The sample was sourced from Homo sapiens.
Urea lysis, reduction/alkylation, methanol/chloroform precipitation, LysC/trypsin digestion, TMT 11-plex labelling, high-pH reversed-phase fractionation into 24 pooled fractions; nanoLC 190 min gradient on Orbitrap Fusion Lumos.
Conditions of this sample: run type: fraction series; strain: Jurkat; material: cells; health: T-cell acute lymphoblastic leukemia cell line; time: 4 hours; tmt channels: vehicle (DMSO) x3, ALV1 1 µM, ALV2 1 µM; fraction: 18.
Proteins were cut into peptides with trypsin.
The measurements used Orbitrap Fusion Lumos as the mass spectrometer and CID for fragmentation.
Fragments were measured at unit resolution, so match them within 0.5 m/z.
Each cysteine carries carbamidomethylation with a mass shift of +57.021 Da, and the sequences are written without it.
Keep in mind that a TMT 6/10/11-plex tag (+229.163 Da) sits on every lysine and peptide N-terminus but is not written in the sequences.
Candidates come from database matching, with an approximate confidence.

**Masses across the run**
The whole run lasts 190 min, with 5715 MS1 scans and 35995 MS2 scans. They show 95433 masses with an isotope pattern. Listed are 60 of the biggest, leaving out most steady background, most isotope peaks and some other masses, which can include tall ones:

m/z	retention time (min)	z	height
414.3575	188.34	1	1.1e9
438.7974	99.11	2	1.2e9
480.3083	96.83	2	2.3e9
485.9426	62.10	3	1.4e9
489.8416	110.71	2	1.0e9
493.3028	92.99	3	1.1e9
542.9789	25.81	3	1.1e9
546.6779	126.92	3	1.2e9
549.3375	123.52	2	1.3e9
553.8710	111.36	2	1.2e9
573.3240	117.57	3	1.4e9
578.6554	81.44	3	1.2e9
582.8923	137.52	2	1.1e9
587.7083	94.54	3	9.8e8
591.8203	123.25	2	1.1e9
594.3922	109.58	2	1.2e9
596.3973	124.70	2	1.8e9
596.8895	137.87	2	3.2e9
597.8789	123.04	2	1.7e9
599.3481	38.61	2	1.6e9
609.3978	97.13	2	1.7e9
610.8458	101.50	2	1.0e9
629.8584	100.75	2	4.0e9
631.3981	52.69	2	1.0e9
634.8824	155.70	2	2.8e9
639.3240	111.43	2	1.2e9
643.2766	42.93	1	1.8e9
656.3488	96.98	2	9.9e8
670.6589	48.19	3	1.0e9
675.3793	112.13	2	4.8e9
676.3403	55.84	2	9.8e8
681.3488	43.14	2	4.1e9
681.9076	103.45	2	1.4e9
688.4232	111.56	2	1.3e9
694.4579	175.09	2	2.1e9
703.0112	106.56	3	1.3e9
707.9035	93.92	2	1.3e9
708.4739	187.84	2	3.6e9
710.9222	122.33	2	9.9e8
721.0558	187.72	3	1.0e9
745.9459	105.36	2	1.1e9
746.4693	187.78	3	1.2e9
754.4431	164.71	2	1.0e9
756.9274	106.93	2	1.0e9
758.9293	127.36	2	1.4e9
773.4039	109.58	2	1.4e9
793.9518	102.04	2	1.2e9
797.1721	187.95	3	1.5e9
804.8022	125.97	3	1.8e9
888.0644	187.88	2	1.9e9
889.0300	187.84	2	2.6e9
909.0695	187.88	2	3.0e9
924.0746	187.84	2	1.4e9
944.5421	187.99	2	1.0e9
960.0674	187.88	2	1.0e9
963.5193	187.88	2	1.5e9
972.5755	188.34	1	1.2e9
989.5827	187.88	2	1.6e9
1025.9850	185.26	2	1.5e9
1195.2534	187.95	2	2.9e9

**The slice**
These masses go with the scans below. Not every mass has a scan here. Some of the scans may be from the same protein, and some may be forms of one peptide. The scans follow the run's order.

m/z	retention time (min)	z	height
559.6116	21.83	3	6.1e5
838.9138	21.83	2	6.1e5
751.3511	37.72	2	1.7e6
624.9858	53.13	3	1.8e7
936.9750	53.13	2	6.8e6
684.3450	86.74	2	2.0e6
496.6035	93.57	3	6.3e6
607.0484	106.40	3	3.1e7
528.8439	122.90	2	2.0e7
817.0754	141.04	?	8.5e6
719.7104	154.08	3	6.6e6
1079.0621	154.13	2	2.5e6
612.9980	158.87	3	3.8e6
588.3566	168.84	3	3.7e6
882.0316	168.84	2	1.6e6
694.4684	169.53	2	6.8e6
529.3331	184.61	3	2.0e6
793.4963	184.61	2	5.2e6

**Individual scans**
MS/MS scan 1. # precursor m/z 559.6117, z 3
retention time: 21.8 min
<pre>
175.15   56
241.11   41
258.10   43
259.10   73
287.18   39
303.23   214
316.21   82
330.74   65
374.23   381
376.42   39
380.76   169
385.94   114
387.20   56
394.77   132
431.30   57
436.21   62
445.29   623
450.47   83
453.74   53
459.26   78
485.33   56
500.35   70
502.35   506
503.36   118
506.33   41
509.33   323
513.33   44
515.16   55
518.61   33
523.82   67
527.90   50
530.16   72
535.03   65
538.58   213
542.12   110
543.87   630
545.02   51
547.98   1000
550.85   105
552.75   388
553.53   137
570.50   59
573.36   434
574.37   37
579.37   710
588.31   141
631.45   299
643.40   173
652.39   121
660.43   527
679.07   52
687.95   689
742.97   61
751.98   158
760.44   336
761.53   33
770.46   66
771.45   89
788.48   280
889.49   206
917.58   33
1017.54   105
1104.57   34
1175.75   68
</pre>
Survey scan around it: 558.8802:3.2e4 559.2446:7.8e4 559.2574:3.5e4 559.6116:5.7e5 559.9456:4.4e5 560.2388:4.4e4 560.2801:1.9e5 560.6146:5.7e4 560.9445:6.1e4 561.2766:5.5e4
Assignments: y(1) = 175.15, y(5)^2+ = 287.18, y(2) = 303.23, b(3)^2+ = 316.21, y(6)^2+ = 330.74, y(3) = 374.23, b(4)^2+ = 380.76, y(7)-H2O^2+ = 385.94, y(7)^2+ = 394.77, b(5)^2+ = 445.29, y(8)-H2O^2+ = 450.47, y(8)^2+ = 459.26, b(6)-H2O^2+ = 500.35, y(4) = 502.35, b(6)^2+ = 509.33, y(9)^2+ = 523.82, b(7)-H2O^2+ = 543.87, b(7)^2+ = 552.75, y(5) = 573.36, y(5) iso1 = 574.37, b(3) = 631.45, b(9)-H2O^2+ or y(6)-NH3 = 643.40, b(9)^2+ = 652.39, y(6) = 660.43, b(10)-H2O^2+ = 679.07, b(10)^2+ = 687.95, b(11)-H2O^2+ = 742.97, b(11)^2+ = 751.98, b(4) = 760.44, b(4) iso1 = 761.53, y(7)-H2O = 770.46, y(7)-NH3 = 771.45, y(7) = 788.48, b(5) = 889.49, y(8) = 917.58, b(6) = 1017.54, b(7) = 1104.57, b(8) = 1175.75
Leading candidate: SWQEEQSAQAQR
Posterior probability: 0.99
Not ruled out: -
Protein: Calcium-binding and coiled-coil domain-containing protein 1 (CALCOCO1, Q9P1Z2)

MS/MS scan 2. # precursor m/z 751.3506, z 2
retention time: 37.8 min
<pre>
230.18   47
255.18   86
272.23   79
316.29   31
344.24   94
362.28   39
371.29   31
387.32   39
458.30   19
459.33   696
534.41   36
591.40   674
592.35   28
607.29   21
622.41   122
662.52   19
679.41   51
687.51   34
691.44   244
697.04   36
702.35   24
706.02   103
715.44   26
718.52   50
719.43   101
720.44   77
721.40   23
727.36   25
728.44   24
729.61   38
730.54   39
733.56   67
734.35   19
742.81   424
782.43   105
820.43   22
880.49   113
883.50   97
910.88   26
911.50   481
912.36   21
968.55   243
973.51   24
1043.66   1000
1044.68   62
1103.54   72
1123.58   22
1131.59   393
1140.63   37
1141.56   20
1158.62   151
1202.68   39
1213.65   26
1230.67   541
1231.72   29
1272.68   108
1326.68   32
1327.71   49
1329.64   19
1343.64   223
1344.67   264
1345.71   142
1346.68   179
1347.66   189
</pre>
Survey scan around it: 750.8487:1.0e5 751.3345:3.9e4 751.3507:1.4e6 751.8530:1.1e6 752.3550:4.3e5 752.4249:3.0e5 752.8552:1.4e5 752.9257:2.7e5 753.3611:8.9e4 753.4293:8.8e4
Assignments: y(2)-NH3 = 255.18, y(2) = 272.23, a(1) = 316.29, b(1) = 344.24, y(3) = 371.29, b(2) = 459.33, y(4) = 534.41, y(5) = 591.40, y(5) iso1 = 592.35, b(3) = 622.41, parent-H2O^2+ = 742.81, b(4) = 782.43, y(7) = 880.49, a(5) = 883.50, b(5) = 911.50, b(5) iso1 = 912.36, b(6) = 968.55, y(8) = 1043.66, y(8) iso1 = 1044.68, a(7) = 1103.54, b(7) = 1131.59, y(9)-H2O = 1140.63, y(9) = 1158.62, a(8) = 1202.68, b(8)-NH3 = 1213.65, b(8) = 1230.67, b(8) iso1 = 1231.72, b(9) = 1327.71
Leading candidate: NDYCEGYVPR
Posterior probability: 0.99
Not ruled out: -
Protein: Dual specificity protein kinase CLK4 (CLK4, Q9HAZ1)

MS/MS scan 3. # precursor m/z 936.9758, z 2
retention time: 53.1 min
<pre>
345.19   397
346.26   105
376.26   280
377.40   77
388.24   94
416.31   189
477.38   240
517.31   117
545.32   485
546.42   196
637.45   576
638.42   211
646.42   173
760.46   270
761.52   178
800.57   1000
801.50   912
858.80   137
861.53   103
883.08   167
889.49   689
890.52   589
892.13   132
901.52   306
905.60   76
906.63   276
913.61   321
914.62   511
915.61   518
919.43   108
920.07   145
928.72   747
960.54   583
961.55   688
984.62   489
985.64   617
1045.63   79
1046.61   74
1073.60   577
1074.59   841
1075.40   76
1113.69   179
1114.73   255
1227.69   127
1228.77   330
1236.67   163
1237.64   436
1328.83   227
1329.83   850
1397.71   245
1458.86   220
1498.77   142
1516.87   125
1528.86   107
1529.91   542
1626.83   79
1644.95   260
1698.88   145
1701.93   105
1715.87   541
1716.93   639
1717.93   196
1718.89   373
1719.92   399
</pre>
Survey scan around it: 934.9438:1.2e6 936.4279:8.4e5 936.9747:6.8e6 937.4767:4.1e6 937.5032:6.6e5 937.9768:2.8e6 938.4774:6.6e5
Assignments: b(1) = 345.19, y(1) = 376.26, y(1) iso1 = 377.40, a(2) = 388.24, b(2) = 416.31, y(2) = 477.38, a(3) = 517.31, b(3) = 545.32, b(3) iso1 = 546.42, y(3) = 637.45, y(3) iso1 = 638.42, b(4) = 646.42, b(5) = 760.46, y(4) = 800.57, a(6) = 861.53, b(6) = 889.49, y(5) = 913.61, b(7) = 960.54, y(6) = 984.62, a(8) = 1045.63, b(8) = 1073.60, y(7) = 1113.69, y(8) = 1227.69, b(9) = 1236.67, y(9) = 1328.83, y(11) = 1528.86
Leading candidate: DAETNEAIYCTK
Posterior probability: 0.99
Not ruled out: -
Protein: Ral GTPase-activating protein subunit alpha-1 (RALGAPA1, Q6GYQ0)

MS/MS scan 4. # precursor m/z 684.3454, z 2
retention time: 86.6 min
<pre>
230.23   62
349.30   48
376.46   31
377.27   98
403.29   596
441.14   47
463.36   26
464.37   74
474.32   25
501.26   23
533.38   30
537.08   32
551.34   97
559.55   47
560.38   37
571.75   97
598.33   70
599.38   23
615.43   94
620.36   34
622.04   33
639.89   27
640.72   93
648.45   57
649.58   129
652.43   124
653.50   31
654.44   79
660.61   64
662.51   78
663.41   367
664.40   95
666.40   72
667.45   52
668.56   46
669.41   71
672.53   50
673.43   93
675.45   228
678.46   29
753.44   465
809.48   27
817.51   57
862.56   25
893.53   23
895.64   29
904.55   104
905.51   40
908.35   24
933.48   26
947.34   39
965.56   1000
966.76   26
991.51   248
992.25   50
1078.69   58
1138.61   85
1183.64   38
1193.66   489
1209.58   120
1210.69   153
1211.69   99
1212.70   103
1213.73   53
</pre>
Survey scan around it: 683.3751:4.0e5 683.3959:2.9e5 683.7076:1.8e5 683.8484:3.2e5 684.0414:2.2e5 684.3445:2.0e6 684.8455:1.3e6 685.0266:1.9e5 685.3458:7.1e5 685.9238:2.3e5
Assignments: a(1) = 349.30, b(1) = 377.27, y(3) = 403.29, b(2) = 464.37, y(4)-NH3 = 501.26, b(3)-H2O = 533.38, b(3) = 551.34, y(5)-NH3 = 598.33, y(5)-NH3 iso1 = 599.38, y(5) = 615.43, a(4) = 654.44, y(6)-NH3 = 669.41, parent-H2O^2+ = 675.45, b(5) = 753.44, y(7) = 817.51, y(8) = 904.55, y(8) iso1 = 905.51, b(7) = 965.56, b(7) iso1 = 966.76, y(9) = 991.51, b(8) = 1078.69, b(9) = 1193.66
Leading candidate: FSSMAPDLDR
Posterior probability: 0.99
Not ruled out: -
Protein: Nesprin-1 (SYNE1, Q8NF91)

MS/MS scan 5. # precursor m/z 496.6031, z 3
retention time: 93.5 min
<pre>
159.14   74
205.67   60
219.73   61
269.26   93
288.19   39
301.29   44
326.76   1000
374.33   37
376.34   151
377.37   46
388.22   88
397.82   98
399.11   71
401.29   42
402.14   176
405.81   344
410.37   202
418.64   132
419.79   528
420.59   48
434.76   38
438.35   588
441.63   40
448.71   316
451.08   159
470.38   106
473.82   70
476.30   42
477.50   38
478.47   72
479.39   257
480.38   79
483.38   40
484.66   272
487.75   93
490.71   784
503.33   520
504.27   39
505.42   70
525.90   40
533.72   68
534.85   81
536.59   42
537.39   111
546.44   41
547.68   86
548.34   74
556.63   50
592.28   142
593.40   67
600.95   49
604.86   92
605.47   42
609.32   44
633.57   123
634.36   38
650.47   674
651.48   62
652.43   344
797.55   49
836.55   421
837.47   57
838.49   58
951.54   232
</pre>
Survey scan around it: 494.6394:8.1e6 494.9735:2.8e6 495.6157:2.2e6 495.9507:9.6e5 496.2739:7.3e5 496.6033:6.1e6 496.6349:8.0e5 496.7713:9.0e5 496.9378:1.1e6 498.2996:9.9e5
Assignments: imm W = 159.14, b(2)^2+ = 219.73, b(3)^2+ = 269.26, y(2) = 288.19, b(1) = 301.29, b(4)^2+ = 326.76, a(2) = 410.37, y(6)^2+ = 418.64, b(5)^2+ = 419.79, b(2) = 438.35, y(7)^2+ = 476.30, parent-H2O^3+ = 490.71, y(4) = 503.33, y(4) iso1 = 504.27, y(8)^2+ = 525.90, b(7)-H2O^2+ = 534.85, b(3) = 537.39, b(8)^2+ = 600.95, y(5) = 650.47, y(5) iso1 = 651.48, b(4) = 652.43, y(6) = 836.55, y(6) iso1 = 837.47, b(5) = 838.49, y(7) = 951.54
Leading candidate: AHVDWFTNIR
Posterior probability: 0.99
Not ruled out: -
Protein: Mitochondrial inner membrane protease ATP23 homolog (ATP23, Q9Y6H3)

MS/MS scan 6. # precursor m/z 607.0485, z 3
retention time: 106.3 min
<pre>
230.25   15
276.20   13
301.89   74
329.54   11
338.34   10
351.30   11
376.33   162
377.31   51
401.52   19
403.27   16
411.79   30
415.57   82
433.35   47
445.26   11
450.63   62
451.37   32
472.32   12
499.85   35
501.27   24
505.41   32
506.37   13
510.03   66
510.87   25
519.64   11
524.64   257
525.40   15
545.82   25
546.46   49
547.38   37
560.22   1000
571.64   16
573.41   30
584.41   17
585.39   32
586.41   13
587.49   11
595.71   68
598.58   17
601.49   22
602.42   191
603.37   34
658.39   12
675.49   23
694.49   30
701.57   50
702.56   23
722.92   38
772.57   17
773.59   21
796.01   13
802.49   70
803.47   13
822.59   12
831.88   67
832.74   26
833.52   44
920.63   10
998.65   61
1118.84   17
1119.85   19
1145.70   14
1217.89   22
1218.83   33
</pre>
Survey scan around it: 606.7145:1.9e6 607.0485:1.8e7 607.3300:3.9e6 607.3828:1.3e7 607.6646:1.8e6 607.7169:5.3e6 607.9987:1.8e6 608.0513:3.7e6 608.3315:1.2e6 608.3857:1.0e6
Assignments: y(3)^2+ = 301.89, y(1) = 376.33, y(1) iso1 = 377.31, b(3)^2+ = 415.57, y(2) = 505.41, y(2) iso1 = 506.37, b(5)^2+ = 524.64, b(6)^2+ or y(8)^2+ = 560.22, y(3)-NH3 = 585.39, y(3)-NH3 iso1 = 586.41, y(3) = 602.42, y(3) iso1 = 603.37, y(4) = 701.57, y(4) iso1 = 702.56, b(7) = 1217.89
Leading candidate: KLEAFAVPEK
Posterior probability: 0.99
Not ruled out: -
Protein: E3 ubiquitin-protein ligase MSL2 (MSL2, Q9HCI7)

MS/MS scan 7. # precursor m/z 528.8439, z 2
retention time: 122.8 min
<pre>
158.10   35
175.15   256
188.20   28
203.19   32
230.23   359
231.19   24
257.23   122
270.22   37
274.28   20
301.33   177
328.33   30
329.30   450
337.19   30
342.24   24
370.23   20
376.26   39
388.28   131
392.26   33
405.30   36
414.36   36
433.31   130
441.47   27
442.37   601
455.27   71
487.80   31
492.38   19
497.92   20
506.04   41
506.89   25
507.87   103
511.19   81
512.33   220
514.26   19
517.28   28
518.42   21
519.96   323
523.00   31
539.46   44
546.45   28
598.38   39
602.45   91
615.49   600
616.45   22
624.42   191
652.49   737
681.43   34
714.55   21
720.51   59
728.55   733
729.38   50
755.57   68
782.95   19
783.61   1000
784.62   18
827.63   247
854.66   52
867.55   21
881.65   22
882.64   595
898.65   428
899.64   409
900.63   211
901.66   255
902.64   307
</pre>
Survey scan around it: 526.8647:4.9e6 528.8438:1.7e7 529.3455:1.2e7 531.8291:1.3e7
Assignments: y(1)-NH3 = 158.10, y(1) = 175.15, y(2)-NH3 = 257.23, y(2) = 274.28, a(1) = 301.33, b(1) = 329.30, y(3)-NH3 = 388.28, y(3) = 405.30, a(2) = 414.36, b(2) = 442.37, parent-H2O^2+ = 519.96, b(3) = 539.46, y(5)-NH3 = 598.38, y(5) = 615.49, y(5) iso1 = 616.45, b(4) = 652.49, y(6) = 728.55, y(6) iso1 = 729.38, a(5) = 755.57, b(5) = 783.61, b(5) iso1 = 784.62, a(6) = 854.66, b(6) = 882.64
Leading candidate: VLPIMVR
Posterior probability: 0.99
Not ruled out: -
Protein: Ral GTPase-activating protein subunit alpha-1 (RALGAPA1, Q6GYQ0)

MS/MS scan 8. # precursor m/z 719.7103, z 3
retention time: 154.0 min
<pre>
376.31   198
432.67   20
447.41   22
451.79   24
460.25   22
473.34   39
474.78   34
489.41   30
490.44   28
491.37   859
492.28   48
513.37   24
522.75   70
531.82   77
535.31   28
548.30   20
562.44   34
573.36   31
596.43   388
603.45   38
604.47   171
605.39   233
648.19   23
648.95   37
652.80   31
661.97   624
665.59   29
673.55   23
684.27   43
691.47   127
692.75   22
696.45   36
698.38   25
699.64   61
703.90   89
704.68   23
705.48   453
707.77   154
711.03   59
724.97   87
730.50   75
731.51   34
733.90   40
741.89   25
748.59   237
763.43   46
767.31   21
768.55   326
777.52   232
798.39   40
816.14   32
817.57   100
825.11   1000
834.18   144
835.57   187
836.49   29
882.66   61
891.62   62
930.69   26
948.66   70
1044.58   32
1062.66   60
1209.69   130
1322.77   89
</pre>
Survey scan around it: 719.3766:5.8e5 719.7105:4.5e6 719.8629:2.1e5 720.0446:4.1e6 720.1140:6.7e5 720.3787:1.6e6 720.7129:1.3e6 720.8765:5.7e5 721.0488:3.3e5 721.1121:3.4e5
Assignments: y(1) = 376.31, y(2)-H2O = 473.34, y(2) = 491.37, y(2) iso1 = 492.28, b(8)^2+ = 531.82, b(3) = 535.31, b(9)-H2O^2+ = 596.43, y(3) = 604.47, b(9)^2+ = 605.39, b(10)^2+ = 661.97, y(4)-H2O = 673.55, y(4) = 691.47, b(11)-H2O^2+ = 696.45, b(11)^2+ = 705.48, b(12)-H2O^2+ = 724.97, y(5)-H2O = 730.50, b(12)^2+ = 733.90, y(5) = 748.59, y(12)^2+ = 763.43, b(13)-H2O^2+ = 768.55, b(13)^2+ = 777.52, y(6)-H2O = 817.57, b(14)-H2O^2+ = 825.11, b(14)^2+ = 834.18, y(6) = 835.57, y(6) iso1 = 836.49, b(15)^2+ = 891.62, y(7)-H2O = 930.69, y(7) = 948.66, b(8)-H2O = 1044.58, b(8) = 1062.66, b(9) = 1209.69, b(10) = 1322.77
Leading candidate: SMSPVDDTFISGSLDK
Posterior probability: 0.99
Not ruled out: -
Protein: WD repeat-containing protein 82 (WDR82, Q6UXN9)

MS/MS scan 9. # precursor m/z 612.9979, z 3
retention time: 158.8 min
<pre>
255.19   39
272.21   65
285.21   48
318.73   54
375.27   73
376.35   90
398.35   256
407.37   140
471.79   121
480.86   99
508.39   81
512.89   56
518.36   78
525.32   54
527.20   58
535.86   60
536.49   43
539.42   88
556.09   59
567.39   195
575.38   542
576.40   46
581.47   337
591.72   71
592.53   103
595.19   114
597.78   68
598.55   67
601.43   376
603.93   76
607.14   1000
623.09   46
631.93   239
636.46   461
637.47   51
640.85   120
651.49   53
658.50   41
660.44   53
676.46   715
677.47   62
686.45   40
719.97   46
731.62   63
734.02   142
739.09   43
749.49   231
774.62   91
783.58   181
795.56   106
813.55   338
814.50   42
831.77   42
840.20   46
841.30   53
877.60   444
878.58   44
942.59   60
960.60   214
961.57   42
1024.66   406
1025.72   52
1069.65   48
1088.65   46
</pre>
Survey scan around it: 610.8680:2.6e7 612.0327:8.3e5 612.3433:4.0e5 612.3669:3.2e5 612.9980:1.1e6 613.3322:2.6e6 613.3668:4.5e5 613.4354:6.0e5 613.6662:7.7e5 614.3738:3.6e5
Assignments: y(2)-NH3 = 255.19, y(7)-H2O^2+ = 398.35, y(7)^2+ = 407.37, y(8)^2+ = 480.86, b(2) = 508.39, b(6)^2+ = 512.89, y(4) = 518.36, y(5) = 575.38, y(5) iso1 = 576.40, b(7)^2+ = 581.47, y(10)-H2O^2+ = 592.53, y(10)^2+ = 601.43, parent-H2O^3+ = 607.14, b(8)^2+ = 631.93, b(3) = 636.46, b(3) iso1 = 637.47, y(6)-H2O = 658.50, b(9)^2+ = 660.44, y(6) = 676.46, y(6) iso1 = 677.47, b(10)^2+ = 734.02, y(12)^2+ = 739.09, b(4) = 749.49, b(11)-H2O^2+ = 774.62, b(11)^2+ = 783.58, y(7)-H2O = 795.56, y(7) = 813.55, y(7) iso1 = 814.50, b(5) = 877.60, b(5) iso1 = 878.58, y(8)-H2O = 942.59, y(8) = 960.60, y(8) iso1 = 961.57, b(6) = 1024.66, b(6) iso1 = 1025.72, y(9) = 1088.65
Leading candidate: MFQIQFHTGFVPR
Posterior probability: 0.99
Not ruled out: -
Protein: Cyclin-G-associated kinase (GAK, O14976)

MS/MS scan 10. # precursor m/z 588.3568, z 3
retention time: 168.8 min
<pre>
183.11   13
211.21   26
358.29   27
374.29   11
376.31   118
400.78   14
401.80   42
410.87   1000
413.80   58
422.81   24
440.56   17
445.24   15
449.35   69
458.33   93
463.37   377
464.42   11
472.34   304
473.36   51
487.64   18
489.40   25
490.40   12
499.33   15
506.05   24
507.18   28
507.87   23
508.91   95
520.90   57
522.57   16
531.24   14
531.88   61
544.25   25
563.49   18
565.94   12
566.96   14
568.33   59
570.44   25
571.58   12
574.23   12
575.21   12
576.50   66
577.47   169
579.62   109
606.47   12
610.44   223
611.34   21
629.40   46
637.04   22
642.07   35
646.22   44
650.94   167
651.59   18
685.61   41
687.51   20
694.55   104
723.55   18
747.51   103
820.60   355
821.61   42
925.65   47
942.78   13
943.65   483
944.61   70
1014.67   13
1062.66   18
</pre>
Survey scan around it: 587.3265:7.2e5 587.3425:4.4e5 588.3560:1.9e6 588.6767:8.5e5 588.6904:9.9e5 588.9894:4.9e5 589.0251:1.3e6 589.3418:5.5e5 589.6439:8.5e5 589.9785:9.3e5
Assignments: y(1)-H2O = 358.29, y(1) = 376.31, y(5)^2+ = 410.87, b(6)-H2O^2+ = 413.80, b(6)^2+ = 422.81, y(2) = 463.37, y(2) iso1 = 464.42, b(7)^2+ = 472.34, y(7)^2+ = 508.91, b(8)^2+ = 520.90, b(9)^2+ = 577.47, y(3) = 610.44, y(3) iso1 = 611.34, b(10)-H2O^2+ = 642.07, b(10)^2+ = 650.94, b(11)-H2O^2+ = 685.61, b(11)^2+ = 694.55, b(5) = 747.51, y(5) = 820.60, y(5) iso1 = 821.61, b(7)-H2O = 925.65, b(7) = 943.65, b(7) iso1 = 944.61
Leading candidate: AVVM[Oxidation]TPVPLFSK
Posterior probability: 0.99
Not ruled out: -
Protein: Cyclin-G-associated kinase (GAK, O14976)

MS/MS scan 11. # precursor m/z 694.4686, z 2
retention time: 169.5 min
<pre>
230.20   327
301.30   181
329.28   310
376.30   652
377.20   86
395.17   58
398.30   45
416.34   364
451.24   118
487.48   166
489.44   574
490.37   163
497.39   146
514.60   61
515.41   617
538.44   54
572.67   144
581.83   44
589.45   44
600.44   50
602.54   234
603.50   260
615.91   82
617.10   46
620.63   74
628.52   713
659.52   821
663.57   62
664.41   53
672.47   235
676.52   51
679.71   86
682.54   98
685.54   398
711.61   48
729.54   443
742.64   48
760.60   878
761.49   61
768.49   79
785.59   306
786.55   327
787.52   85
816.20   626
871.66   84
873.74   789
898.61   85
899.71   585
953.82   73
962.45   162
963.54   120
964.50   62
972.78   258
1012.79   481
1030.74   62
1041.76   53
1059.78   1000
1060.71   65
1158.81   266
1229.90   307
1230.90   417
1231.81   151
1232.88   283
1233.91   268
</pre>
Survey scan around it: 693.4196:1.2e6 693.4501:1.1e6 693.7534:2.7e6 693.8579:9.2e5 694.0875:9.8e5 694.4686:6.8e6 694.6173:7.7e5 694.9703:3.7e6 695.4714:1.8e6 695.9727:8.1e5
Assignments: a(1) = 301.30, b(1) = 329.28, y(1) = 376.30, y(1) iso1 = 377.20, b(2)-H2O = 398.30, b(2) = 416.34, a(3) = 487.48, y(2) = 489.44, y(2) iso1 = 490.37, b(3)-H2O = 497.39, b(3) = 515.41, a(4) = 600.44, y(3) = 602.54, b(4) = 628.52, y(4) = 659.52, parent-H2O^2+ = 685.54, b(5)-H2O = 711.61, b(5) = 729.54, y(5)-H2O = 742.64, y(5) = 760.60, y(5) iso1 = 761.49, b(6)-H2O = 768.49, b(6) = 786.55, b(6) iso1 = 787.52, a(7) = 871.66, y(6) = 873.74, b(7) = 899.71, y(7) = 972.78, b(8) = 1012.79, y(8)-H2O = 1041.76, y(8) = 1059.78, y(8) iso1 = 1060.71
Leading candidate: VSVLTGIIK
Posterior probability: 0.99
Not ruled out: -
Protein: Vacuolar protein sorting-associated protein 51 homolog (VPS51, Q9UID3)

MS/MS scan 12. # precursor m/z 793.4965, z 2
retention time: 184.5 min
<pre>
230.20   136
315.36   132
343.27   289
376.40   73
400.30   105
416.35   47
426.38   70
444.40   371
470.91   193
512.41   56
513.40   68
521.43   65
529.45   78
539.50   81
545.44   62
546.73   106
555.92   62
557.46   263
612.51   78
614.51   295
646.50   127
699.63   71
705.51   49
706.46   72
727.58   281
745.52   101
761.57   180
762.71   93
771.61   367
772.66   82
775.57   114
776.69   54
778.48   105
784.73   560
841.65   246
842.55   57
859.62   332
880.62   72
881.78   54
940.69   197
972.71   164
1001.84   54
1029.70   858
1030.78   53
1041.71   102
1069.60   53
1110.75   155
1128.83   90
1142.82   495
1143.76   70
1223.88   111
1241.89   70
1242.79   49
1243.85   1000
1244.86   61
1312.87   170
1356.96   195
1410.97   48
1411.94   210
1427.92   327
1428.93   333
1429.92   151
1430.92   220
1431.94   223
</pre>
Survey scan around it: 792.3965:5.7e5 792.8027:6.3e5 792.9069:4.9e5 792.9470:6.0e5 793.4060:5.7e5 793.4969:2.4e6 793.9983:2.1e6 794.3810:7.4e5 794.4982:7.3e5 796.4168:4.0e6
Assignments: a(1) = 315.36, b(1) = 343.27, a(2) = 416.35, b(2)-H2O = 426.38, b(2) = 444.40, a(3) = 529.45, b(3)-H2O = 539.50, y(5) = 545.44, b(3) = 557.46, b(4) = 614.51, y(6) = 646.50, a(5) = 699.63, b(5) = 727.58, y(7) = 745.52, parent-H2O^2+ = 784.73, b(6) = 841.65, y(8) = 859.62, b(7) = 940.69, y(9) = 972.71, y(10) = 1029.70, y(10) iso1 = 1030.78, b(8) = 1041.71, b(9)-H2O = 1110.75, b(9) = 1128.83, y(11) = 1142.82, y(11) iso1 = 1143.76, b(10)-H2O = 1223.88, b(10) = 1241.89, b(10) iso1 = 1242.79, y(12) = 1243.85, y(12) iso1 = 1244.86, b(11) = 1312.87, b(12) = 1411.94
Leading candidate: LTLGINVTSIAVR
Posterior probability: 0.99
Not ruled out: -
Protein: E3 ubiquitin-protein ligase MSL2 (MSL2, Q9HCI7)

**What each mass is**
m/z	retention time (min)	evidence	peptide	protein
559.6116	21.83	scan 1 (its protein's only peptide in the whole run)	SWQEEQSAQAQR	CALCOCO1 (rests on one peptide)
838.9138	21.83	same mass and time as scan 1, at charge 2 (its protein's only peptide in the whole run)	SWQEEQSAQAQR	CALCOCO1 (rests on one peptide)
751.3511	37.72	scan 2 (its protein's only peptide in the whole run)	NDYCEGYVPR	CLK4 (rests on one peptide)
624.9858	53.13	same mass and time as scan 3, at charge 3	DAETNEAIYCTK	RALGAPA1
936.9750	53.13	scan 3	DAETNEAIYCTK	RALGAPA1
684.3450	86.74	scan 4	FSSMAPDLDR	SYNE1
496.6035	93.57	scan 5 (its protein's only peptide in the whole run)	AHVDWFTNIR	ATP23 (rests on one peptide)
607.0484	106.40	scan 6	KLEAFAVPEK	MSL2
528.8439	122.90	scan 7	VLPIMVR	RALGAPA1
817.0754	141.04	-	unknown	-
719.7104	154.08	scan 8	SMSPVDDTFISGSLDK	WDR82
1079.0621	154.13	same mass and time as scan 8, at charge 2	SMSPVDDTFISGSLDK	WDR82
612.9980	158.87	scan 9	MFQIQFHTGFVPR	GAK
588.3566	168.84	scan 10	AVVM[Oxidation]TPVPLFSK	GAK
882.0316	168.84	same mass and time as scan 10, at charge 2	AVVM[Oxidation]TPVPLFSK	GAK
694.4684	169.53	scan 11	VSVLTGIIK	VPS51
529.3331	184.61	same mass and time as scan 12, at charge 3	LTLGINVTSIAVR	MSL2
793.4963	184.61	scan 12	LTLGINVTSIAVR	MSL2

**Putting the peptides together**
- Scans 3 and 7: 2 peptides of Ral GTPase-activating protein subunit alpha-1 (RALGAPA1, Q6GYQ0). These scans cover residues 284-295 and 1967-1973 of its 2036 residues.
- Scans 6 and 12: 2 peptides of E3 ubiquitin-protein ligase MSL2 (MSL2, Q9HCI7). These scans cover residues 509-518 and 525-537 of its 577 residues.
- Scans 9 and 10: 2 peptides of Cyclin-G-associated kinase (GAK, O14976). These scans cover residues 579-590 and 664-676 of its 1311 residues.